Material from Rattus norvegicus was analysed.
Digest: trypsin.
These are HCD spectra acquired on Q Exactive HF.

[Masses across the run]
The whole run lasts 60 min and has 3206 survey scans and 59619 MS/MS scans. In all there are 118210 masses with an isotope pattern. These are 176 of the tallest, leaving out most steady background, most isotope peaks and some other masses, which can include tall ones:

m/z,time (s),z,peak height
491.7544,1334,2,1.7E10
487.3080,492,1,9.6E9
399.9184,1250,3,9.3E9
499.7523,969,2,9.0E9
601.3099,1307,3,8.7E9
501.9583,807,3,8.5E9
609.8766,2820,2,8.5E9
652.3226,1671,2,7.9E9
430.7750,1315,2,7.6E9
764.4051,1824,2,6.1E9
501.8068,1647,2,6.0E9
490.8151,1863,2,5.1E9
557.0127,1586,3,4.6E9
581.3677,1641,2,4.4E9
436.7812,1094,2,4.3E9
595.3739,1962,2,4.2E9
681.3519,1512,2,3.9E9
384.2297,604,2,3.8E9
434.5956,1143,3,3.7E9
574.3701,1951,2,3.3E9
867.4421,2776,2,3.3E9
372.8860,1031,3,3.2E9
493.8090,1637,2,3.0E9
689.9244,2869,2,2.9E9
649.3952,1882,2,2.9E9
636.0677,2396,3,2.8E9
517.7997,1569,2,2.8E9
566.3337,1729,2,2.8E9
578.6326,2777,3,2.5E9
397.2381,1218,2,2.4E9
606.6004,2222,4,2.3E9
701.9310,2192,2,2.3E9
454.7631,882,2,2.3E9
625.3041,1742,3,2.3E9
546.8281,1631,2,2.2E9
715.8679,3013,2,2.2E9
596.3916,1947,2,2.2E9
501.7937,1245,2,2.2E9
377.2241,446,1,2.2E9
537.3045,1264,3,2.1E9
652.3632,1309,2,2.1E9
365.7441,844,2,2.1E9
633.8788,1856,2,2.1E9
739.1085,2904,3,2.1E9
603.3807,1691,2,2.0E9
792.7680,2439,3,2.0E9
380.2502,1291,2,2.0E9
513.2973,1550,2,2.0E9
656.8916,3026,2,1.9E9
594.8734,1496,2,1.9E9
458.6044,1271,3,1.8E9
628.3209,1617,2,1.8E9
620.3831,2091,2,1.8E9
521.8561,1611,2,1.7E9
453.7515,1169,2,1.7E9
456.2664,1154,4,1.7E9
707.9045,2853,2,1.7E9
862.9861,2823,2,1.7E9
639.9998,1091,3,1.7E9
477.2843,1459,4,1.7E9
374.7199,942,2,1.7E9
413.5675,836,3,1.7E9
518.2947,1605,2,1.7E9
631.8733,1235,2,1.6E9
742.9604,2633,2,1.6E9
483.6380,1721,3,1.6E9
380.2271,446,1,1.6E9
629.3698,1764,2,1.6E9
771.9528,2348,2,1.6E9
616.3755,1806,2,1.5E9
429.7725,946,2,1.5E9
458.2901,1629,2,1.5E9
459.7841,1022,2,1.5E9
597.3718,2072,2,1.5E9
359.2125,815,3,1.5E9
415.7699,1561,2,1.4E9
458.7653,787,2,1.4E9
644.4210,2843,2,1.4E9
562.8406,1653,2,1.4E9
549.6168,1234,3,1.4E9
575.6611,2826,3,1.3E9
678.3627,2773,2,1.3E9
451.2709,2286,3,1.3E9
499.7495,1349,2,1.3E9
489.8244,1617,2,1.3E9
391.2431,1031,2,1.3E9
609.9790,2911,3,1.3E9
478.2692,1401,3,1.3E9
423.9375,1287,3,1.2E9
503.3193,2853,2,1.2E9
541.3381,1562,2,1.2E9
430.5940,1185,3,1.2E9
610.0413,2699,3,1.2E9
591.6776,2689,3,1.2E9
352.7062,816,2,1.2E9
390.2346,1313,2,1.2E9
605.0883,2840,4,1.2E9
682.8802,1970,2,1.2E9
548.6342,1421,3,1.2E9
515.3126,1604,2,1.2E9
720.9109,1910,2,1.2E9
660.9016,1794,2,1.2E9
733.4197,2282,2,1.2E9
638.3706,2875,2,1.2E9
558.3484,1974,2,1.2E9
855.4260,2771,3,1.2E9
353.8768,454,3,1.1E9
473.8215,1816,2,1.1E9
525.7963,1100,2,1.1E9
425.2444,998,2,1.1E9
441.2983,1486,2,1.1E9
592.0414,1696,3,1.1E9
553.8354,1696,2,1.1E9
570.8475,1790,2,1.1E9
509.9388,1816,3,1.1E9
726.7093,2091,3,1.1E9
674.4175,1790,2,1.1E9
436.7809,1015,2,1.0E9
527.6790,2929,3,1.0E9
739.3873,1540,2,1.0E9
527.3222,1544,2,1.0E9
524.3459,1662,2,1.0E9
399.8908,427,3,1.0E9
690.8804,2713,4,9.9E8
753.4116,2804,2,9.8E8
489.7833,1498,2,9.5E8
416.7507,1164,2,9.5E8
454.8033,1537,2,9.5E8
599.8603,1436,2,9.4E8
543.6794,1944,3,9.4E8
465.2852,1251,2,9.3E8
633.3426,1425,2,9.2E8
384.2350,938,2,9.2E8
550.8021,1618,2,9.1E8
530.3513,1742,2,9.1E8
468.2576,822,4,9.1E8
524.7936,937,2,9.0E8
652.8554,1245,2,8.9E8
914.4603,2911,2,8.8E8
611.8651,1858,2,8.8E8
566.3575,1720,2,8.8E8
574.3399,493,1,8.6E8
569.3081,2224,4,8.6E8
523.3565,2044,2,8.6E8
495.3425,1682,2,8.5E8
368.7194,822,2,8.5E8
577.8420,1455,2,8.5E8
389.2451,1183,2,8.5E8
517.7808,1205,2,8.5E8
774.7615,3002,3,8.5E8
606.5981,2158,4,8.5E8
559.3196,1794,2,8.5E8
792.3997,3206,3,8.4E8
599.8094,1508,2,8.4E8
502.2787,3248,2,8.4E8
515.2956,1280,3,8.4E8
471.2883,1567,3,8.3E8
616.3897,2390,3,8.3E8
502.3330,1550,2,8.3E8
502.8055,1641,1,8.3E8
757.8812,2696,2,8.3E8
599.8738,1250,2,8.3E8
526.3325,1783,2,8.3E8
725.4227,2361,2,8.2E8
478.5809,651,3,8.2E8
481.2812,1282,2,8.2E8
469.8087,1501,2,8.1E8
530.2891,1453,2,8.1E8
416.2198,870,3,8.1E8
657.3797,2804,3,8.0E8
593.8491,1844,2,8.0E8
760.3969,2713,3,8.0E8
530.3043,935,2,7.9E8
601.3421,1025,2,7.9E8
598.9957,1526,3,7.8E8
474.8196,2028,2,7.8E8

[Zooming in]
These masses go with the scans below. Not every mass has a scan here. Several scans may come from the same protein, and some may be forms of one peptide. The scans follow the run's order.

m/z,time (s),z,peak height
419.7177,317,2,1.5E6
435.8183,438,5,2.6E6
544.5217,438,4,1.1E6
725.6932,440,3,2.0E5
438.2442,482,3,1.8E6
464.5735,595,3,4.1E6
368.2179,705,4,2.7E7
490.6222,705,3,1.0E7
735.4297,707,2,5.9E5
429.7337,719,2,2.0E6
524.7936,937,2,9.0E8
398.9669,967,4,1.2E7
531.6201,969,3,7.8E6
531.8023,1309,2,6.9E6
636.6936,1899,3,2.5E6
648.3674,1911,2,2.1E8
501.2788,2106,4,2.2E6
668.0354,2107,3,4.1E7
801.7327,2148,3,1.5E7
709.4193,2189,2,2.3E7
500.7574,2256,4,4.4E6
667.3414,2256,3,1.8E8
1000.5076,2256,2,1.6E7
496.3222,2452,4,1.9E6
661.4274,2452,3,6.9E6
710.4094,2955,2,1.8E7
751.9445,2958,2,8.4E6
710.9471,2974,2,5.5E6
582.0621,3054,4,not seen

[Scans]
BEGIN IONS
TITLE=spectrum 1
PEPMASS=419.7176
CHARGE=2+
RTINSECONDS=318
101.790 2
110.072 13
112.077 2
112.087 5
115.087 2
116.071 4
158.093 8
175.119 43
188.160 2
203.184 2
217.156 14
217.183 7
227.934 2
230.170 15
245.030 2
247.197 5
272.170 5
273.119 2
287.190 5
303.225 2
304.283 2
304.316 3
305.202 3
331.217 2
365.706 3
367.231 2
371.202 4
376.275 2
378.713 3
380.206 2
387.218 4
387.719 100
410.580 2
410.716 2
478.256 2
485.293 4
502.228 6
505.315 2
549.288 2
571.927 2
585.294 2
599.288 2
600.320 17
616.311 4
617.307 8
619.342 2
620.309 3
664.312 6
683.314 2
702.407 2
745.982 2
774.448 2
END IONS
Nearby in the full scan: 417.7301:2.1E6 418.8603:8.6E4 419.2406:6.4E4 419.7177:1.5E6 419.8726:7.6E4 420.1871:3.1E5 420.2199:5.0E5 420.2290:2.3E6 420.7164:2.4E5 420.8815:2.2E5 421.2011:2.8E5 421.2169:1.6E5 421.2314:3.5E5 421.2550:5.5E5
Sequences that fit: no reliable match

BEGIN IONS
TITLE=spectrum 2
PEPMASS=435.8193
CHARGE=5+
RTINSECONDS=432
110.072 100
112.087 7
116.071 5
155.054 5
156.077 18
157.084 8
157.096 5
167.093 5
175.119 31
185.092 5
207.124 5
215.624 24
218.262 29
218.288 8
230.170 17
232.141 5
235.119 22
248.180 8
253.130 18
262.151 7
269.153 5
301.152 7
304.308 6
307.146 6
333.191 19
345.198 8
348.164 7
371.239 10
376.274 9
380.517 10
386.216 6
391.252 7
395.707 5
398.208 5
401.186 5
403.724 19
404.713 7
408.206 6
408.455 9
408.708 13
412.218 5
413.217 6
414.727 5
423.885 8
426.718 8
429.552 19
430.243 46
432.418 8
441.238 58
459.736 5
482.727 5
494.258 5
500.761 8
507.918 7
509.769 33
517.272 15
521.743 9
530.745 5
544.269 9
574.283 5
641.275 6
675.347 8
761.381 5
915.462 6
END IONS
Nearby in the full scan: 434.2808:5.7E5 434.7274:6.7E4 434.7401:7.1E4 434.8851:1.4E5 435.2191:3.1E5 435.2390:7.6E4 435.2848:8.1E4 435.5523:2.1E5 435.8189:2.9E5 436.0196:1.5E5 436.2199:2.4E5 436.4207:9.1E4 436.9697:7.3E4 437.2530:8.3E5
Sequences that fit:
  [+229.1629]-DAPRPDHPPHDGHSPASR - 0.99
From: WD repeat domain 33 (Wdr33, A0ABK0M9S0)
What each peak is: 110.072 [imm. H]; 112.087 [imm. R-NH3]; 157.096 [internal SP-CO]; 175.119 [y1]; 185.092 [internal SP]; 207.124 [internal HP-CO]; 215.624 [y4^2]; 230.170 [cleaved tag]; 235.119 [internal HP]; 262.151 [y2]; 333.191 [y3]; 345.198 [b1]; 413.217 [y4-NH3]; 430.243 [y4]; 432.418 [p-NH3^5]; 441.238 [b6^2]; 500.761 [b7-H2O^2]; 507.918 [b12^3]; 509.769 [b7^2]; 517.272 [y5]; 521.743 [y10-H2O^2]; 530.745 [y10^2]; 641.275 [internal PPHDGH]; 675.347 [b10^2]; 761.381 [b12^2]

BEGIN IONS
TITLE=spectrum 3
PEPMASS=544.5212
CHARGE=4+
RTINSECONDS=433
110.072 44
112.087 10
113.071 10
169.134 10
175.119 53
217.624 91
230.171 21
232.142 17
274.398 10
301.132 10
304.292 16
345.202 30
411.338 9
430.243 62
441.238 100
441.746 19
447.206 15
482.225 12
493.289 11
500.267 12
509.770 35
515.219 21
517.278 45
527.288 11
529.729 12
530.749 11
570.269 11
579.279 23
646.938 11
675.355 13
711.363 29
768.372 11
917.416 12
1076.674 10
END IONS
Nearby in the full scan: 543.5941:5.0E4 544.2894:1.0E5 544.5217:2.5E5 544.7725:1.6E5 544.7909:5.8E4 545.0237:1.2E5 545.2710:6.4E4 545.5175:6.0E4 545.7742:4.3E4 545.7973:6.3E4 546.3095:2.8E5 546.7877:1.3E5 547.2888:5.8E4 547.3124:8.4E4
The same neutral mass as scan 2, in a different charge state and at about the same time. Recurring here: scan 2's b1, b6^2, b7^2, b10^2, y1, y4, y5 and y10^2.
Sequences that fit:
  [+229.1629]-DAPRPDHPPHDGHSPASR - 0.99
From: WD repeat domain 33 (Wdr33, A0ABK0M9S0)
What each peak is: 110.072 [imm. H]; 112.087 [imm. R-NH3]; 175.119 [y1]; 230.171 [cleaved tag]; 345.202 [b1]; 430.243 [y4]; 441.238 [b6^2]; 482.225 [y9^2]; 509.770 [b7^2]; 517.278 [y5]; 530.749 [y10^2]; 570.269 [y11-H2O^2]; 579.279 [y11^2]; 675.355 [b10^2]; 711.363 [y7]

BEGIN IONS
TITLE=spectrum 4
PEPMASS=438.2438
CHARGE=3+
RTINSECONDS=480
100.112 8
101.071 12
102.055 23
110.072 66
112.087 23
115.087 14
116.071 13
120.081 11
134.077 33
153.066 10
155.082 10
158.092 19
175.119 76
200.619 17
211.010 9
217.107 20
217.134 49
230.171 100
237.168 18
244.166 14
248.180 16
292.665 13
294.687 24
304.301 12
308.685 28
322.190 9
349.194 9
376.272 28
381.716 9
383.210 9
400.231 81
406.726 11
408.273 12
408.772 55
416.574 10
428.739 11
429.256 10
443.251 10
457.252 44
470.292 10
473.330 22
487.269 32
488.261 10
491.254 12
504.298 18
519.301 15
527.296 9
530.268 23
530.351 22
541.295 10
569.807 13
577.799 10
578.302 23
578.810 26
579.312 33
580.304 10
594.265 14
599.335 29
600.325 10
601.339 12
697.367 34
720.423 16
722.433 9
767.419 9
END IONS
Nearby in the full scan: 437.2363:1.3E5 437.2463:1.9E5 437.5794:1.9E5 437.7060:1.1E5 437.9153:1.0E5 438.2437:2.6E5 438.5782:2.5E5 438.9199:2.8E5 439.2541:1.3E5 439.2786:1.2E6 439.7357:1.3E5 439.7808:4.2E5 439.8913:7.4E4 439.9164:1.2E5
Sequences that fit:
  [+229.1629]-TREPAEPAGR - 0.90
From: Small nuclear RNA activating complex, polypeptide 1 (Snapc1, A0ABK0LXW8)
What each peak is: 102.055 [imm. E]; 112.087 [imm. R-NH3]; 158.092 [y1-NH3]; 175.119 [y1]; 200.619 [y4^2]; 230.171 [cleaved tag]; 244.166 [b2^2]; 308.685 [b3^2]; 400.231 [y4]; 457.252 [b6^2]; 470.292 [b2-NH3]; 541.295 [b8^2]; 569.807 [b9^2]; 599.335 [b3-NH3]; 697.367 [y7]; 767.419 [b5-NH3]

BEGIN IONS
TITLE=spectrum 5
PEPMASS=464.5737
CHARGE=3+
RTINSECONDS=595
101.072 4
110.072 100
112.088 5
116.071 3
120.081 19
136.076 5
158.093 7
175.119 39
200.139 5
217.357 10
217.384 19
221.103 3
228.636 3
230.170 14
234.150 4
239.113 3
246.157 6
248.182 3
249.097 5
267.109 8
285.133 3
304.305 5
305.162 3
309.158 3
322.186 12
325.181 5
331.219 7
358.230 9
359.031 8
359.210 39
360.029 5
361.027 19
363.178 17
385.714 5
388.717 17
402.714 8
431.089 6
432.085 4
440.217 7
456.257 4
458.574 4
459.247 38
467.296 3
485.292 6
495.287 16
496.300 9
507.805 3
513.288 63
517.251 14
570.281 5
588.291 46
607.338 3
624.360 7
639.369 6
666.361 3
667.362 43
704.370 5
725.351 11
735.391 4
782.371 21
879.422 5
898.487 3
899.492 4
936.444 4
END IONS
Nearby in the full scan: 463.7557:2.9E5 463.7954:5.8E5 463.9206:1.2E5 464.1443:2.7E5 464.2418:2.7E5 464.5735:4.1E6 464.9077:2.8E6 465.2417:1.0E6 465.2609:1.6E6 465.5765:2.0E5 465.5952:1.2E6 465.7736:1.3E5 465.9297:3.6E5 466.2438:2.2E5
Sequences that fit:
  [+229.1629]-EPGPGHEHFR - 0.99
From: WD repeat domain 33 (Wdr33, A0ABK0M9S0)
What each peak is: 110.072 [imm. H]; 112.088 [imm. R-NH3]; 120.081 [imm. F]; 158.093 [y1-NH3]; 175.119 [y1]; 230.170 [cleaved tag]; 239.113 [internal HE-CO]; 249.097 [internal HE-H2O]; 267.109 [internal HE]; 285.133 [internal HF]; 305.162 [y2-NH3]; 309.158 [internal PGPG]; 322.186 [y2]; 331.219 [a1]; 359.210 [b1]; 363.178 [y5^2]; 402.714 [b6^2]; 440.217 [y7^2]; 458.574 [p-H2O^3]; 459.247 [y3]; 485.292 [a3]; 513.288 [b3]; 517.251 [y9^2]; 570.281 [y4-H2O]; 588.291 [y4]; 639.369 [a5]; 667.362 [b5]; 725.351 [y5]; 782.371 [y6]; 879.422 [y7]; 936.444 [y8]

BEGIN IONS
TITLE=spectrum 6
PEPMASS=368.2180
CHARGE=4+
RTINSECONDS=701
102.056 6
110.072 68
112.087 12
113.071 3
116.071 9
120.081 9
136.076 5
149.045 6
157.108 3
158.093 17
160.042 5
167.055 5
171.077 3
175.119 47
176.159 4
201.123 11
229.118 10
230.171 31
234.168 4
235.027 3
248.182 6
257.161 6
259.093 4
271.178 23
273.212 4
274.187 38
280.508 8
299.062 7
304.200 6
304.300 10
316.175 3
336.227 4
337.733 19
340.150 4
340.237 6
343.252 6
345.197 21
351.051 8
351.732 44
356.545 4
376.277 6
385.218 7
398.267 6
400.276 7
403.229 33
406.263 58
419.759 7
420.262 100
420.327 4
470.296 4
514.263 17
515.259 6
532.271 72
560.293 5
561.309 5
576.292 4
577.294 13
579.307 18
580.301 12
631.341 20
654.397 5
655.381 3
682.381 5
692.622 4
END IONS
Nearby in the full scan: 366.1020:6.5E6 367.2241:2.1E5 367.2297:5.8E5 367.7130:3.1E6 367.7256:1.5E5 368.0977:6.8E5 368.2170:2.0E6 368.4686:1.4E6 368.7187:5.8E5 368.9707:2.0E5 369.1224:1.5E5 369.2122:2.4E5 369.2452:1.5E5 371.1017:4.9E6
Sequences that fit:
  [+229.1629]-DK[+229.1629]HVEEVR - 0.99
From: Stathmin (Stmn1, P13668)
What each peak is: 102.056 [imm. E]; 110.072 [imm. H]; 112.087 [imm. R-NH3]; 157.108 [y1-H2O]; 158.093 [y1-NH3]; 175.119 [y1]; 201.123 [internal VE-CO]; 229.118 [internal VE]; 230.171 [cleaved tag]; 257.161 [y2-NH3]; 259.093 [internal EE]; 274.187 [y2]; 280.508 [b3^3]; 316.175 [y5^2]; 345.197 [b1]; 351.732 [b2^2]; 356.545 [b5^3]; 385.218 [y3-H2O]; 403.229 [y3]; 420.262 [b3^2]; 514.263 [y4-H2O]; 532.271 [y4]; 631.341 [y5]

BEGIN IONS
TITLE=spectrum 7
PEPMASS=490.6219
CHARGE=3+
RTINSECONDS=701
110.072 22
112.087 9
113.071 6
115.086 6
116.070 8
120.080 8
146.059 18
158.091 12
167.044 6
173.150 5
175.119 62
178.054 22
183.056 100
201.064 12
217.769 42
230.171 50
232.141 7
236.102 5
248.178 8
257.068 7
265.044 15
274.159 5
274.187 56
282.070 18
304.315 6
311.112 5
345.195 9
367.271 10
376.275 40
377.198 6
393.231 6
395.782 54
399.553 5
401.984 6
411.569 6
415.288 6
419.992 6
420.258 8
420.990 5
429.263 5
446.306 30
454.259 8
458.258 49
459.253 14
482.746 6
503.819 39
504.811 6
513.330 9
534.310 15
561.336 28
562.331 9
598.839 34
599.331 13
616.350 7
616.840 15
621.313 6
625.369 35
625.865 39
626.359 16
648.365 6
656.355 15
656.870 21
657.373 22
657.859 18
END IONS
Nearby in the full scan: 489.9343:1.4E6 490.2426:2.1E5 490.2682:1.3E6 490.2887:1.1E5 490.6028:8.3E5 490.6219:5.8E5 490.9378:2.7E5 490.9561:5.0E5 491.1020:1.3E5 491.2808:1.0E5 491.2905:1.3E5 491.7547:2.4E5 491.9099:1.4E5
The same neutral mass as scan 6, at another charge and at about the same time. Shared peaks include scan 6's b1, b3^2, y1 and y2.
Sequences that fit:
  [+229.1629]-DK[+229.1629]HVEEVR - 0.95
From: Stathmin (Stmn1, P13668)
What each peak is: 110.072 [imm. H]; 112.087 [imm. R-NH3]; 158.091 [y1-NH3]; 175.119 [y1]; 230.171 [cleaved tag]; 274.187 [y2]; 345.195 [b1]; 420.258 [b3^2]; 534.310 [b5^2]; 598.839 [b6^2]; 648.365 [b7^2]

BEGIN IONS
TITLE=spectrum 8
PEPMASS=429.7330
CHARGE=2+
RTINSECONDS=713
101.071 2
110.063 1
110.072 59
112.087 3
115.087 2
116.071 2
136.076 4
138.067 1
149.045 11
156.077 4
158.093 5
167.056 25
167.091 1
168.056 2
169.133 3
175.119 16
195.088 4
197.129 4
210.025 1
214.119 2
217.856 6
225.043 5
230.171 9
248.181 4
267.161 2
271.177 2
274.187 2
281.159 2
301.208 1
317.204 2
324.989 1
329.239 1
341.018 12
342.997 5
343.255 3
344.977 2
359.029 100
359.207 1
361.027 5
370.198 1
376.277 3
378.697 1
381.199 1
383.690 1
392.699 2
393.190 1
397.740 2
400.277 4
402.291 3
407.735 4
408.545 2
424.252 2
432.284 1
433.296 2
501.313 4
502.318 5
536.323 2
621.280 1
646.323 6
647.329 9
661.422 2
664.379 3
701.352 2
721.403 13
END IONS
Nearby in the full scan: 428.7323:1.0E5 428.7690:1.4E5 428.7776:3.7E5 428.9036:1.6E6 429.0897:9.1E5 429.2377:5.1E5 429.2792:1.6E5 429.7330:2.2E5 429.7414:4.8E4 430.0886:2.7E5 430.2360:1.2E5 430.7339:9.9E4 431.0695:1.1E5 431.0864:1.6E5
Sequences that fit: not identified

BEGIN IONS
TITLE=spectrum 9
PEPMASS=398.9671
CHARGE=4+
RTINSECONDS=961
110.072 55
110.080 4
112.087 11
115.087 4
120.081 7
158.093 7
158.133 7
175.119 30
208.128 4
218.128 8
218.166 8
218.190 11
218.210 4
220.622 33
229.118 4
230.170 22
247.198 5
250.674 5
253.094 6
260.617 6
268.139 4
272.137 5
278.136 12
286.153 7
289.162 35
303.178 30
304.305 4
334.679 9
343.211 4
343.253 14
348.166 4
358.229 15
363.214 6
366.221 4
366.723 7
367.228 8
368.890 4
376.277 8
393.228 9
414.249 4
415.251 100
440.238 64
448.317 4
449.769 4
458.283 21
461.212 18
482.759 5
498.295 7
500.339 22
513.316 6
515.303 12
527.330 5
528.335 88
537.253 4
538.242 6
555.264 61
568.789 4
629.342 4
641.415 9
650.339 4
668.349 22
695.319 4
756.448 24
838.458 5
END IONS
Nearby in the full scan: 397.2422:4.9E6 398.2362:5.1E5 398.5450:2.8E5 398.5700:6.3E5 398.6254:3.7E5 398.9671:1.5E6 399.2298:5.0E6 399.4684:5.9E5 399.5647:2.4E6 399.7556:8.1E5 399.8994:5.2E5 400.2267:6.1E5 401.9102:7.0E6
Sequences that fit:
  [+229.1629]-LN[+0.9840]GNLRPHGDNR - 0.99
From: GATA zinc finger domain containing 2B (Gatad2b, A0A0G2JZR6)
What each peak is: 110.072 [imm. H]; 112.087 [imm. R-NH3]; 158.093 [y1-NH3]; 175.119 [y1]; 230.170 [cleaved tag]; 272.137 [y2-NH3]; 289.162 [y2]; 343.253 [b1]; 348.166 [y6^2]; 449.769 [b6^2]; 458.283 [b2]; 461.212 [y4]; 482.759 [y8^2]; 498.295 [b7^2]; 515.303 [b3]; 629.342 [b4]; 695.319 [y6]

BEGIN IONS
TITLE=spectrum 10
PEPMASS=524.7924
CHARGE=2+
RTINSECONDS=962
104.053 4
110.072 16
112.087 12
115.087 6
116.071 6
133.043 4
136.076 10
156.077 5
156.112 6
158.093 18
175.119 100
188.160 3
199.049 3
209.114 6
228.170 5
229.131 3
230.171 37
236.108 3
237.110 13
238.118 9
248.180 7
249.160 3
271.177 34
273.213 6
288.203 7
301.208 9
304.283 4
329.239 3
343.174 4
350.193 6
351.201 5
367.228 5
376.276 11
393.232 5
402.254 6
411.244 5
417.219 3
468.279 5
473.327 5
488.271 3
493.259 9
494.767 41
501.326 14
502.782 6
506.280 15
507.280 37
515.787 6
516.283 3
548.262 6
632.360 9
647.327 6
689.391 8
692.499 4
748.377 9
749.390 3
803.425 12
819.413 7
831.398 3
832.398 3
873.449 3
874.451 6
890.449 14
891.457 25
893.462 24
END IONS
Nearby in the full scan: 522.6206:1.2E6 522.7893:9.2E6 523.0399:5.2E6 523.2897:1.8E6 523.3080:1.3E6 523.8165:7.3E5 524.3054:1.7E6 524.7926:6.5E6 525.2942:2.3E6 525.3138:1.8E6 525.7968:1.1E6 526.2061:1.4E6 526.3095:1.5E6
Sequences that fit:
  [+229.1629]-ATVMGNAR - 0.99
From: Glycoprotein hormones alpha chain (Cga, P11962)
What each peak is: 104.053 [imm. M]; 112.087 [imm. R-NH3]; 158.093 [y1-NH3]; 175.119 [y1]; 209.114 [y4^2]; 229.131 [y2-NH3]; 230.171 [cleaved tag]; 273.213 [a1]; 301.208 [b1]; 343.174 [y3-NH3]; 402.254 [b2]; 417.219 [y4]; 473.327 [a3]; 501.326 [b3]; 515.787 [p-H2O^2]; 516.283 [p-NH3^2]; 548.262 [y5]; 632.360 [b4]; 647.327 [y6]; 689.391 [b5]; 748.377 [y7]; 803.425 [b6]; 874.451 [b7]

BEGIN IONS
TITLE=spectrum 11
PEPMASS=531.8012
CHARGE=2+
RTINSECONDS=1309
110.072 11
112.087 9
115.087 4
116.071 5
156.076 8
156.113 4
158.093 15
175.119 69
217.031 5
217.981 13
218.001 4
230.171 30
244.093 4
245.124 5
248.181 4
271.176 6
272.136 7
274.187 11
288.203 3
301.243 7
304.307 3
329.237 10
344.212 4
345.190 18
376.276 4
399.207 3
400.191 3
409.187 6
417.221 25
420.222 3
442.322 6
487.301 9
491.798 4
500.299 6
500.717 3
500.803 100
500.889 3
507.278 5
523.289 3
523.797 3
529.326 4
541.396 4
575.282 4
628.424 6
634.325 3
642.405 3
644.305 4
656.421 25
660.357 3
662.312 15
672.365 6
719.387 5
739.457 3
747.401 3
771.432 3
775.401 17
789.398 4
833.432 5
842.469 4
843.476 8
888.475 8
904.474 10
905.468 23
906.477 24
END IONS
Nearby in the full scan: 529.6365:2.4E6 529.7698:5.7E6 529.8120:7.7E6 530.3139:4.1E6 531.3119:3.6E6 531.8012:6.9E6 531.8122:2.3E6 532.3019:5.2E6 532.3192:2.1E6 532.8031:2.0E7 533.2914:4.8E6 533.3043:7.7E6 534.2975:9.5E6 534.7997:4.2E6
Sequences that fit:
  [+229.1629]-NC[+57.0215]ASLLR - 0.95
From: GATA zinc finger domain containing 2B (Gatad2b, A0A0G2JZR6)
What each peak is: 112.087 [imm. R-NH3]; 158.093 [y1-NH3]; 175.119 [y1]; 230.171 [cleaved tag]; 271.176 [y2-NH3]; 288.203 [y2]; 344.212 [b1]; 523.289 [p-NH3^2]; 575.282 [b3]; 644.305 [b4-H2O]; 662.312 [b4]; 719.387 [y6]; 747.401 [a5]; 775.401 [b5]; 888.475 [b6]

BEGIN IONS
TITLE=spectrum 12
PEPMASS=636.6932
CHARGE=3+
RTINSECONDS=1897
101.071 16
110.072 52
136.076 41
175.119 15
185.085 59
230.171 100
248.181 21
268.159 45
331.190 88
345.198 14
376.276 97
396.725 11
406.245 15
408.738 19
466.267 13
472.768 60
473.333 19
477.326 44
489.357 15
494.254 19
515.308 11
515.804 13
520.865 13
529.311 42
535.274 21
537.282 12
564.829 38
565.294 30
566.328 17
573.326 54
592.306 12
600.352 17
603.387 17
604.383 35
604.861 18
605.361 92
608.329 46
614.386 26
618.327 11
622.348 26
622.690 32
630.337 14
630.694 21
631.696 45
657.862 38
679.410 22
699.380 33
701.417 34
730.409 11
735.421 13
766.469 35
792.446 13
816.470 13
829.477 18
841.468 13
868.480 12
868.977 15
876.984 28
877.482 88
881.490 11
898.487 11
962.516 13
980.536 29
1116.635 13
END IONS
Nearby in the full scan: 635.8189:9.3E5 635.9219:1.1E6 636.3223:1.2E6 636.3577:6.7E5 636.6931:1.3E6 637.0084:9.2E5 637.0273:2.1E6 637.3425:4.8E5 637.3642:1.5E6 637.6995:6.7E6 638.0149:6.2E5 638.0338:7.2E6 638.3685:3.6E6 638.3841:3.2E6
Sequences that fit:
  [+229.1629]-TGFSLGSTVQSHTK[+229.1629] - 0.99
From: Guanylate-binding protein 2 (Gbp2, Q63663)
What each peak is: 101.071 [imm. Q]; 110.072 [imm. H]; 230.171 [cleaved tag]; 376.276 [y1]; 477.326 [y2]; 515.308 [y7^2]; 614.386 [y3]; 622.348 [b4]; 630.694 [p-H2O^3]; 701.417 [y4]; 735.421 [b5]; 792.446 [b6]; 829.477 [y5]; 962.516 [b8-H2O]; 980.536 [b8]; 1116.635 [y8]

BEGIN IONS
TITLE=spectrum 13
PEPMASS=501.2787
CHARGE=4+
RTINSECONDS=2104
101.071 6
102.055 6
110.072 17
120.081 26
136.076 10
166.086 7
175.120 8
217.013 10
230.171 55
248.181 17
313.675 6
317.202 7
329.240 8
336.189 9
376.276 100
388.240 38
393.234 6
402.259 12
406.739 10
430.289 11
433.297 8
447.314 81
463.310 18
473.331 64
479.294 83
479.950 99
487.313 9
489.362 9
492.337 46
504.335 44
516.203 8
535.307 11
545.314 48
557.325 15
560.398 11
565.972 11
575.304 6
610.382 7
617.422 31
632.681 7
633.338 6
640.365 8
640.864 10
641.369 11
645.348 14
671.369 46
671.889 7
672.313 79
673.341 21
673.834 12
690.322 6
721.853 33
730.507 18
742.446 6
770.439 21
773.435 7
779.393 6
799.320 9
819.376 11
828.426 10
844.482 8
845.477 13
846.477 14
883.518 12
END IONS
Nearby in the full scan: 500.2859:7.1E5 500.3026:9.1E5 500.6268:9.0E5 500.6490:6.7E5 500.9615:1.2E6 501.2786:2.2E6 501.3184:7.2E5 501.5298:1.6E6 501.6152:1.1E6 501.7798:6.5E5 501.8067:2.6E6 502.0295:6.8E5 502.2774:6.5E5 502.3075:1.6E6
Sequences that fit:
  [+229.1629]-SLDPADERDDVLAK[+229.1629] - 0.99
From: GATA zinc finger domain containing 2B (Gatad2b, A0A0G2JZR6)
What each peak is: 102.055 [imm. E]; 230.171 [cleaved tag]; 317.202 [b1]; 376.276 [y1]; 430.289 [b2]; 447.314 [y2]; 516.203 [internal DERD]; 545.314 [b3]; 560.398 [y3]; 645.348 [y9^2]; 672.313 [b10^2]; 721.853 [b11^2]; 828.426 [b6]

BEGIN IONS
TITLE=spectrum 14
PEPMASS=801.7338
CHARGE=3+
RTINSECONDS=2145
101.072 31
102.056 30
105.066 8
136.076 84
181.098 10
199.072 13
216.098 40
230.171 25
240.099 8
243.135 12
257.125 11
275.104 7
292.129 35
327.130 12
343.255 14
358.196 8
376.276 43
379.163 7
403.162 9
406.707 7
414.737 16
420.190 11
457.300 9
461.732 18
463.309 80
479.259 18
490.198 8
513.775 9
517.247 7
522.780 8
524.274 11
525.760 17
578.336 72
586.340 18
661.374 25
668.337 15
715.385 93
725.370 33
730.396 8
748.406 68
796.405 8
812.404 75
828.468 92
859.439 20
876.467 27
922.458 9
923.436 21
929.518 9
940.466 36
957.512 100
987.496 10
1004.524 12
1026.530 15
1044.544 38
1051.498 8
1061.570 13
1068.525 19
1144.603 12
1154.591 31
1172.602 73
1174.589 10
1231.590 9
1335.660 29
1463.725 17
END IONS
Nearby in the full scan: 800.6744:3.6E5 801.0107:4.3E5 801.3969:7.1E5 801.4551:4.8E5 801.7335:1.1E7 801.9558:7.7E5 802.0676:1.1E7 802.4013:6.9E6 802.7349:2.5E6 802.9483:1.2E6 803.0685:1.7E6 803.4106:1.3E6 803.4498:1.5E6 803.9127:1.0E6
Sequences that fit:
  [+229.1629]-INEELESQYQQSM[+15.9949]DSK[+229.1629] - 0.99
From: Small acidic protein (C1h11orf58, A6I8D2)
What each peak is: 101.072 [imm. Q]; 102.056 [imm. E]; 136.076 [imm. Y]; 216.098 [internal SQ]; 230.171 [cleaved tag]; 243.135 [internal EL]; 257.125 [internal QQ]; 292.129 [internal QY]; 343.255 [b1]; 376.276 [y1]; 379.163 [internal SQY]; 406.707 [y5^2]; 420.190 [internal QYQ]; 457.300 [b2]; 461.732 [y6-H2O^2]; 463.309 [y2]; 525.760 [y7-H2O^2]; 578.336 [y3]; 586.340 [b3]; 661.374 [y4-CH4SO]; 715.385 [b4]; 725.370 [y4]; 748.406 [y5-CH4SO]; 812.404 [y5]; 828.468 [b5]; 876.467 [y6-CH4SO]; 922.458 [y6-H2O]; 923.436 [y6-NH3]; 929.518 [a6]; 940.466 [y6]; 957.512 [b6]; 1004.524 [y7-CH4SO]; 1026.530 [b7-H2O]; 1044.544 [b7]; 1051.498 [y7-NH3]; 1068.525 [y7]; 1144.603 [a8]; 1154.591 [b8-H2O]; 1172.602 [b8]; 1231.590 [y8]; 1335.660 [b9]; 1463.725 [b10]

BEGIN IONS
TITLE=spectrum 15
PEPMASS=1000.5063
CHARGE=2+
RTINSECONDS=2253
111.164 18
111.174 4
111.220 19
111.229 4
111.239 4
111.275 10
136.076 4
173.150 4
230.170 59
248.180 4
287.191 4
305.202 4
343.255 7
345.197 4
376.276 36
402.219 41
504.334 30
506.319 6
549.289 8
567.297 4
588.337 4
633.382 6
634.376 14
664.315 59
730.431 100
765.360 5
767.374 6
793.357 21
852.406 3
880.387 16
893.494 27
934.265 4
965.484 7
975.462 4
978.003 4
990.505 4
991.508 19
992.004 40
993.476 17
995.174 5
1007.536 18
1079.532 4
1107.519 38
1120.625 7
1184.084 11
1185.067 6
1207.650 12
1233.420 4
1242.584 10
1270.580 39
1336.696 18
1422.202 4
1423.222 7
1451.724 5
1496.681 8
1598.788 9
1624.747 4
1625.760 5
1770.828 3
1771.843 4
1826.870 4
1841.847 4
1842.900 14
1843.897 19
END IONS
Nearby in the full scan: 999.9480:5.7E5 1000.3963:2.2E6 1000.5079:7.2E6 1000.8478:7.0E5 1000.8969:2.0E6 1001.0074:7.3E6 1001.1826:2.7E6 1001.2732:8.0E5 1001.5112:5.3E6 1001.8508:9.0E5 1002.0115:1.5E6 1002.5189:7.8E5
Sequences that fit:
  [+229.1629]-GDFDESLNYPEQK[+229.1629] - 0.99
From: Vacuolar protein sorting-associated protein 29 (Vps29, B2RZ78)
What each peak is: 136.076 [imm. Y]; 230.170 [cleaved tag]; 287.191 [b1]; 376.276 [y1]; 402.219 [b2]; 504.334 [y2]; 549.289 [b3]; 633.382 [y3]; 664.315 [b4]; 730.431 [y4]; 765.360 [a5]; 793.357 [b5]; 880.387 [b6]; 893.494 [y5]; 965.484 [a7]; 975.462 [b7-H2O]; 990.505 [y6-NH3]; 991.508 [p-H2O^2]; 992.004 [p-H2O^2+i]; 993.476 [b7]; 1007.536 [y6]; 1107.519 [b8]; 1120.625 [y7]; 1207.650 [y8]; 1242.584 [a9]; 1270.580 [b9]; 1336.696 [y9]; 1451.724 [y10]; 1496.681 [b11]; 1598.788 [y11]; 1624.747 [b12]; 1625.760 [b12+i]

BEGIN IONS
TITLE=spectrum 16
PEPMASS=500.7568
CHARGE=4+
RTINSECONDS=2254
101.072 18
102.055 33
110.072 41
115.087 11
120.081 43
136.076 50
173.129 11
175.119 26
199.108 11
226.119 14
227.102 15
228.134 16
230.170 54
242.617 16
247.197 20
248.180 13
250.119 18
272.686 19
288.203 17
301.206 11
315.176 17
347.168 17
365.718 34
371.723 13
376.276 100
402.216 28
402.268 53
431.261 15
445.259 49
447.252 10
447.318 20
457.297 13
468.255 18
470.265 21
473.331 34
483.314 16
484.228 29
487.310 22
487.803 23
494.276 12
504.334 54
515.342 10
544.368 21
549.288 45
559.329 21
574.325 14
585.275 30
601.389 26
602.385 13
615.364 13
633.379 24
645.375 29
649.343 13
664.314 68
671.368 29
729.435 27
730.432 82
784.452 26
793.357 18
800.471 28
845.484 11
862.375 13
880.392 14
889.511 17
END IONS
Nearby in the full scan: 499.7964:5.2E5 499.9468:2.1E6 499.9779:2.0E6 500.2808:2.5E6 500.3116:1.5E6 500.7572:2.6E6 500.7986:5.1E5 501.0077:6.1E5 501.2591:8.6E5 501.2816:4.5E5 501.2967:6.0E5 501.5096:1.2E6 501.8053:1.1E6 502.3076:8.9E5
Same neutral mass as scan 15, in a different charge state and at about the same time. Recurring here: scan 15's b3, b4, b5, b6, y1, y2, y3 and y4.
Sequences that fit:
  [+229.1629]-GDFDESLNYPEQK[+229.1629] - 0.99
From: Vacuolar protein sorting-associated protein 29 (Vps29, B2RZ78)
What each peak is: 101.072 [imm. Q]; 102.055 [imm. E]; 120.081 [imm. F]; 136.076 [imm. Y]; 230.170 [cleaved tag]; 365.718 [y4^2]; 376.276 [y1]; 402.216 [b2]; 447.252 [y5^2]; 487.310 [y2-NH3]; 504.334 [y2]; 549.288 [b3]; 615.364 [y3-H2O]; 633.379 [y3]; 664.314 [b4]; 730.432 [y4]; 793.357 [b5]; 862.375 [b6-H2O]; 880.392 [b6]
Probable second peptide in the scan: [+229.1629]-LESLGALTHGDR (3+), giving 175.119 [y1]; 347.168 [y3]; 484.228 [y4]; 559.329 [b3]; 585.275 [y5]; 729.435 [b5]; 800.471 [b6]

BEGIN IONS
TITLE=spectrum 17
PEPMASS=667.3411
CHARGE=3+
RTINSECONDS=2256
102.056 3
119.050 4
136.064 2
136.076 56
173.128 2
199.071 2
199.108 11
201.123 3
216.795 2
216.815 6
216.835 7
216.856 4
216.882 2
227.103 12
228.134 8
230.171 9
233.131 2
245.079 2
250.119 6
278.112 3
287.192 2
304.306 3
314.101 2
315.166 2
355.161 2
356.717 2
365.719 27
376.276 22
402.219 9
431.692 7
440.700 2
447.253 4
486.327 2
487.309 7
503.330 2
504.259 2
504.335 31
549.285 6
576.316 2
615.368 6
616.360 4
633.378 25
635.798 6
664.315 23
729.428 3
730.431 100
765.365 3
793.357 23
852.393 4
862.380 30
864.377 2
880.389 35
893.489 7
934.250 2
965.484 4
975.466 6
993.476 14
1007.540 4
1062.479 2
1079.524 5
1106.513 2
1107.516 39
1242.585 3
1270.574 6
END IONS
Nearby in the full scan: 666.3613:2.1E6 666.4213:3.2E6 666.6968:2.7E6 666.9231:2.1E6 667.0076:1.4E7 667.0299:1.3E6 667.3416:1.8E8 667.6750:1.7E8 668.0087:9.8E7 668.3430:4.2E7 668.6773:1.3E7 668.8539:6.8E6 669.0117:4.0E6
Same neutral mass as scan 16, at another charge and at about the same time. The peaks in common include that scan's b5, b6, y1, y2, y3, y4, y4^2 and y5^2.
Sequences that fit:
  [+229.1629]-GDFDESLNYPEQK[+229.1629] - 0.99
From: Vacuolar protein sorting-associated protein 29 (Vps29, B2RZ78)
What each peak is: 102.056 [imm. E]; 136.076 [imm. Y]; 173.128 [internal SL-CO]; 199.108 [internal PE-CO]; 201.123 [internal SL]; 227.103 [internal PE]; 228.134 [internal LN]; 230.171 [cleaved tag]; 245.079 [internal DE]; 250.119 [internal NY-CO]; 278.112 [internal NY]; 287.192 [b1]; 315.166 [internal SLN]; 355.161 [internal PEQ]; 356.717 [y4-H2O^2]; 365.719 [y4^2]; 376.276 [y1]; 402.219 [b2]; 447.253 [y5^2]; 486.327 [y2-H2O]; 487.309 [y2-NH3]; 504.335 [y2]; 549.285 [b3]; 615.368 [y3-H2O]; 633.378 [y3]; 664.315 [b4]; 730.431 [y4]; 765.365 [a5]; 793.357 [b5]; 852.393 [a6]; 862.380 [b6-H2O]; 880.389 [b6]; 893.489 [y5]; 965.484 [a7]; 975.466 [b7-H2O]; 993.476 [b7]; 1007.540 [y6]; 1079.524 [a8]; 1107.516 [b8]; 1242.585 [a9]; 1270.574 [b9]

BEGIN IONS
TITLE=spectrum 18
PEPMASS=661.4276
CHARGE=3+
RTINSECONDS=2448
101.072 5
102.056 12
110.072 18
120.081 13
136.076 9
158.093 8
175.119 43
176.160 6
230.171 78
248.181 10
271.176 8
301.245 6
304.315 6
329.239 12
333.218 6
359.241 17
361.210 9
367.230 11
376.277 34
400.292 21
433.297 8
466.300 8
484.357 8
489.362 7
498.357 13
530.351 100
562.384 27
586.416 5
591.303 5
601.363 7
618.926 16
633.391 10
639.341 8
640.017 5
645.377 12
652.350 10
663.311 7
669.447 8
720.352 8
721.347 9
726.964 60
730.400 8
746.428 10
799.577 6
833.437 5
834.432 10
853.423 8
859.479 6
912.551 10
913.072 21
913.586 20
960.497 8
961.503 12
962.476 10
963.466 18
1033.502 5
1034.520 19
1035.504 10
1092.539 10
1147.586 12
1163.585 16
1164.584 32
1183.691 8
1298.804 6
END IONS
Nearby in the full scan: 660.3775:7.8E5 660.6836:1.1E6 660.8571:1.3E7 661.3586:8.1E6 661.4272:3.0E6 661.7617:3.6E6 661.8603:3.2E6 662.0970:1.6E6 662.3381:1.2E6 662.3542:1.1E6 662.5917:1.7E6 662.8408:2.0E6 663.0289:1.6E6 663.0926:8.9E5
Sequences that fit:
  [+229.1629]-VLK[+229.1629]PVQLTDPGK[+229.1629] - 0.99
From: RNA 3'-terminal phosphate cyclase-like protein (Rcl1, A6I0V4)
What each peak is: 101.072 [imm. Q]; 230.171 [cleaved tag]; 301.245 [a1]; 329.239 [b1]; 376.277 [y1]; 400.292 [b3^2]; 433.297 [y2]; 498.357 [b5^2]; 530.351 [y3]; 562.384 [b6^2]; 618.926 [b7^2]; 645.377 [y4]; 669.447 [b8^2]; 726.964 [b9^2]; 746.428 [y5]; 799.577 [b3]; 1183.691 [y9]

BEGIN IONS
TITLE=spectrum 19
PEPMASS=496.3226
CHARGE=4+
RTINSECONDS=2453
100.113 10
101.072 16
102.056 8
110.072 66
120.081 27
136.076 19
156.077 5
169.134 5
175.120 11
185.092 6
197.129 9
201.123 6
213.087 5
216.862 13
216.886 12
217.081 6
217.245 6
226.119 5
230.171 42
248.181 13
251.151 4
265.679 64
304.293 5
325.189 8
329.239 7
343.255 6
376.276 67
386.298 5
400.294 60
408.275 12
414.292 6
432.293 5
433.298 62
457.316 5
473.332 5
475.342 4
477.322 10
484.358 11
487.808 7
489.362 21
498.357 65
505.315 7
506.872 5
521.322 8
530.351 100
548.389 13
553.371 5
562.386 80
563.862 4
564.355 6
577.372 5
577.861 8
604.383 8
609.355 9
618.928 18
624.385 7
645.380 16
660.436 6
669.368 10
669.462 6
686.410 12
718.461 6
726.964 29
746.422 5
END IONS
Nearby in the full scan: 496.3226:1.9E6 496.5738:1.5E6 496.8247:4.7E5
Same neutral mass as scan 18, at another charge and at about the same time. The peaks in common include scan 18's b6^2, b7^2, b9^2, y1, y2, y3, y4 and y5.
Sequences that fit:
  [+229.1629]-VLK[+229.1629]PVQLTDPGK[+229.1629] - 0.99
From: RNA 3'-terminal phosphate cyclase-like protein (Rcl1, A6I0V4)
What each peak is: 101.072 [imm. Q]; 169.134 [internal PV-CO]; 185.092 [internal DP-CO]; 197.129 [internal PV]; 213.087 [internal DP]; 217.081 [internal TD]; 230.171 [cleaved tag]; 265.679 [y3^2]; 325.189 [internal PVQ]; 329.239 [b1]; 376.276 [y1]; 400.294 [b3^2]; 433.298 [y2]; 498.357 [b5^2]; 530.351 [y3]; 562.386 [b6^2]; 618.928 [b7^2]; 645.380 [y4]; 726.964 [b9^2]; 746.422 [y5]

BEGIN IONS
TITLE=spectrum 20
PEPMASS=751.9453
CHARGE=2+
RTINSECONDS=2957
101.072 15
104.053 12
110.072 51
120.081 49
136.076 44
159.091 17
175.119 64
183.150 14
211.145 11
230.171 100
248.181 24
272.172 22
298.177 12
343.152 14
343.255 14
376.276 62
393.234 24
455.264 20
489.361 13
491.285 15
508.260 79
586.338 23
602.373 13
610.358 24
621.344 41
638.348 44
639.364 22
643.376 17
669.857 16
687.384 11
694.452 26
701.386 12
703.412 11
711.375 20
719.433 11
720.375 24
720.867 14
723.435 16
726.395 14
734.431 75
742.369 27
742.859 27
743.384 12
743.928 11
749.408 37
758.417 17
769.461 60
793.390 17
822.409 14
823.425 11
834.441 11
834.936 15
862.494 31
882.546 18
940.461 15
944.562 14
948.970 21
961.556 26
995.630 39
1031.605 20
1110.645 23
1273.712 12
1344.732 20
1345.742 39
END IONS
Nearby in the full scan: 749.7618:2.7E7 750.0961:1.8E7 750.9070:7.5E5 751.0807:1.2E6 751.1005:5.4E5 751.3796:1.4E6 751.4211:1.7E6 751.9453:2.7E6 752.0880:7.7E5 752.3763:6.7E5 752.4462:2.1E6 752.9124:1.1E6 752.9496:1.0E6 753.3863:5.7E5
Sequences that fit:
  [+229.1629]-YDILPLSPLSR - 0.99
From: CTD nuclear envelope phosphatase 1 (Ctdnep1, Q3B7T6)
What each peak is: 136.076 [imm. Y]; 175.119 [y1]; 230.171 [cleaved tag]; 298.177 [internal PLS]; 393.234 [b1]; 455.264 [y4-NH3]; 508.260 [b2]; 621.344 [b3]; 734.431 [b4]; 769.461 [y7]; 882.546 [y8]; 944.562 [b6]; 995.630 [y9]; 1031.605 [b7]; 1110.645 [y10]

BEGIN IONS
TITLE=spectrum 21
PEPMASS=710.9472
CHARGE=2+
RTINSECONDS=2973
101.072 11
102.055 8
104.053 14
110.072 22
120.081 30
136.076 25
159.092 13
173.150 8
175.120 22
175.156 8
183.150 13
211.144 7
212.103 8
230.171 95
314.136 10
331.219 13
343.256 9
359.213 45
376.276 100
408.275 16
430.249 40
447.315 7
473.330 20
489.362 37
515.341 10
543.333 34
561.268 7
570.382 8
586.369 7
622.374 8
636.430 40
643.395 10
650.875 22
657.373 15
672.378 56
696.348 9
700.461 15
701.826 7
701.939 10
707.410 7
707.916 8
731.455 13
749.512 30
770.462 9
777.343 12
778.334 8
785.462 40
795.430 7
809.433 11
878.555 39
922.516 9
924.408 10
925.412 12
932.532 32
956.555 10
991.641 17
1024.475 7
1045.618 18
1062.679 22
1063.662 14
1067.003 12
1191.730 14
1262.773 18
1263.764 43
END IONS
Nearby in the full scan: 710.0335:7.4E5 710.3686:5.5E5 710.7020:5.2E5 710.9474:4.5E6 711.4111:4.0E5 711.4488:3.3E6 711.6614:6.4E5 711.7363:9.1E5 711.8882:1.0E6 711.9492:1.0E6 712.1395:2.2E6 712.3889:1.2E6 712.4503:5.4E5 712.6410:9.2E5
Sequences that fit:
  [+229.1629]-EAIEIFLK[+229.1629] - 0.99
From: Guanylate-binding protein 2 (Gbp2, Q63663)
What each peak is: 102.055 [imm. E]; 120.081 [imm. F]; 230.171 [cleaved tag]; 331.219 [a1]; 359.213 [b1]; 376.276 [y1]; 430.249 [b2]; 489.362 [y2]; 515.341 [a3]; 543.333 [b3]; 636.430 [y3]; 672.378 [b4]; 701.939 [p-H2O^2]; 749.512 [y4]; 785.462 [b5]; 878.555 [y5]; 932.532 [b6]; 991.641 [y6]; 1045.618 [b7]; 1062.679 [y7]

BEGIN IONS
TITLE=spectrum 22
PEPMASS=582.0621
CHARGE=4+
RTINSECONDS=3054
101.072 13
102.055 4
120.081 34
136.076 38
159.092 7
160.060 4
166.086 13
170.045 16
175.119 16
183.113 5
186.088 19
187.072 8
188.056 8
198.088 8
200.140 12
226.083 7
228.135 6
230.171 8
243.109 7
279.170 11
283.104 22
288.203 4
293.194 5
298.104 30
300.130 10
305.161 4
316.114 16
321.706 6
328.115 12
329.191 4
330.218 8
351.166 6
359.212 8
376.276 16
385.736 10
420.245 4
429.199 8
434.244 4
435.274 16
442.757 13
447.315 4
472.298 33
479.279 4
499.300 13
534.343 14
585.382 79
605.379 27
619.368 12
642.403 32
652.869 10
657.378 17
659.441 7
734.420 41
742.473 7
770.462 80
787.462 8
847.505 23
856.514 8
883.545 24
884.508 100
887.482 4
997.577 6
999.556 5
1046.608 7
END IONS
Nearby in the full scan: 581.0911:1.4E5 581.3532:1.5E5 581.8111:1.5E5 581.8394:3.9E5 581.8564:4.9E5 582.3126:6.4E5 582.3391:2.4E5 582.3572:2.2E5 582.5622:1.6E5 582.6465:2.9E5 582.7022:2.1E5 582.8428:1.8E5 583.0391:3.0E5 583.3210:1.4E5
Sequences that fit:
  [+229.1629]-LEFPAPYWDNITDSAK[+229.1629] - 0.90
From: Serine/threonine-protein kinase DCLK2 (Dclk2, Q5MPA9)
What each peak is: 102.055 [imm. E]; 120.081 [imm. F]; 136.076 [imm. Y]; 159.092 [imm. W]; 230.171 [cleaved tag]; 376.276 [y1]; 447.315 [y2]; 472.298 [b2]; 534.343 [y3]; 619.368 [b3]; 787.462 [b5]; 856.514 [a6]; 884.508 [b6]

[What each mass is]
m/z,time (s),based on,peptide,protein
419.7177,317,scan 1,unknown,-
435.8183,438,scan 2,[+229.1629]-DAPRPDHPPHDGHSPASR,Wdr33
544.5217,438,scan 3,[+229.1629]-DAPRPDHPPHDGHSPASR,Wdr33
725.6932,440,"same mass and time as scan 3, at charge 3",[+229.1629]-DAPRPDHPPHDGHSPASR,Wdr33
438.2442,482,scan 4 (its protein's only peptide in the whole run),[+229.1629]-TREPAEPAGR,Snapc1 (rests on one peptide)
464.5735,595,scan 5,[+229.1629]-EPGPGHEHFR,Wdr33
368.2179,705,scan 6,[+229.1629]-DK[+229.1629]HVEEVR,Stmn1
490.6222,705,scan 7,[+229.1629]-DK[+229.1629]HVEEVR,Stmn1
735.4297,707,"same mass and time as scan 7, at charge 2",[+229.1629]-DK[+229.1629]HVEEVR,Stmn1
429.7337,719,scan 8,unknown,-
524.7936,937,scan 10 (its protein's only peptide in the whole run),[+229.1629]-ATVMGNAR,Cga (rests on one peptide)
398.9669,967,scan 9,[+229.1629]-LN[+0.9840]GNLRPHGDNR,Gatad2b
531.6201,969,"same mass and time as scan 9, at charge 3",[+229.1629]-LN[+0.9840]GNLRPHGDNR,Gatad2b
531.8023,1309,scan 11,[+229.1629]-NC[+57.0215]ASLLR,Gatad2b
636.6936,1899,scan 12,[+229.1629]-TGFSLGSTVQSHTK[+229.1629],Gbp2
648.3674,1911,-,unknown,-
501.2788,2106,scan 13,[+229.1629]-SLDPADERDDVLAK[+229.1629],Gatad2b
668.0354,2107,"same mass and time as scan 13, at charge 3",[+229.1629]-SLDPADERDDVLAK[+229.1629],Gatad2b
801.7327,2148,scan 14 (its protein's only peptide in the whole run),[+229.1629]-INEELESQYQQSM[+15.9949]DSK[+229.1629],C1h11orf58 (rests on one peptide)
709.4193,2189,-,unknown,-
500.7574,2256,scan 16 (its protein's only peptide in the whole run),[+229.1629]-GDFDESLNYPEQK[+229.1629],Vps29 (rests on one peptide)
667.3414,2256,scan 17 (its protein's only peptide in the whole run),[+229.1629]-GDFDESLNYPEQK[+229.1629],Vps29 (rests on one peptide)
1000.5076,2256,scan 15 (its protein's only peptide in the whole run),[+229.1629]-GDFDESLNYPEQK[+229.1629],Vps29 (rests on one peptide)
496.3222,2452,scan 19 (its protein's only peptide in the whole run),[+229.1629]-VLK[+229.1629]PVQLTDPGK[+229.1629],Rcl1 (rests on one peptide)
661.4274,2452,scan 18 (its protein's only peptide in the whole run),[+229.1629]-VLK[+229.1629]PVQLTDPGK[+229.1629],Rcl1 (rests on one peptide)
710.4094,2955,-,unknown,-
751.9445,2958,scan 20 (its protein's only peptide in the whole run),[+229.1629]-YDILPLSPLSR,Ctdnep1 (rests on one peptide)
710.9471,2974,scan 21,[+229.1629]-EAIEIFLK[+229.1629],Gbp2
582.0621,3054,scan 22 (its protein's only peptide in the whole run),[+229.1629]-LEFPAPYWDNITDSAK[+229.1629],Dclk2 (rests on one peptide)

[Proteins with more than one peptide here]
- Scans 2, 3 and 5: 2 peptides of WD repeat domain 33 (Wdr33, A0ABK0M9S0). These scans cover residues 1182-1209 of its 1331 residues.
- Scans 9, 11 and 13: 3 peptides of GATA zinc finger domain containing 2B (Gatad2b, A0A0G2JZR6). These scans cover residues 22-35, 84-95 and 413-419 of its 598 residues.
- Scans 12 and 21: 2 peptides of Guanylate-binding protein 2 (Gbp2, Q63663). These scans cover residues 63-76 and 361-368 of its 589 residues.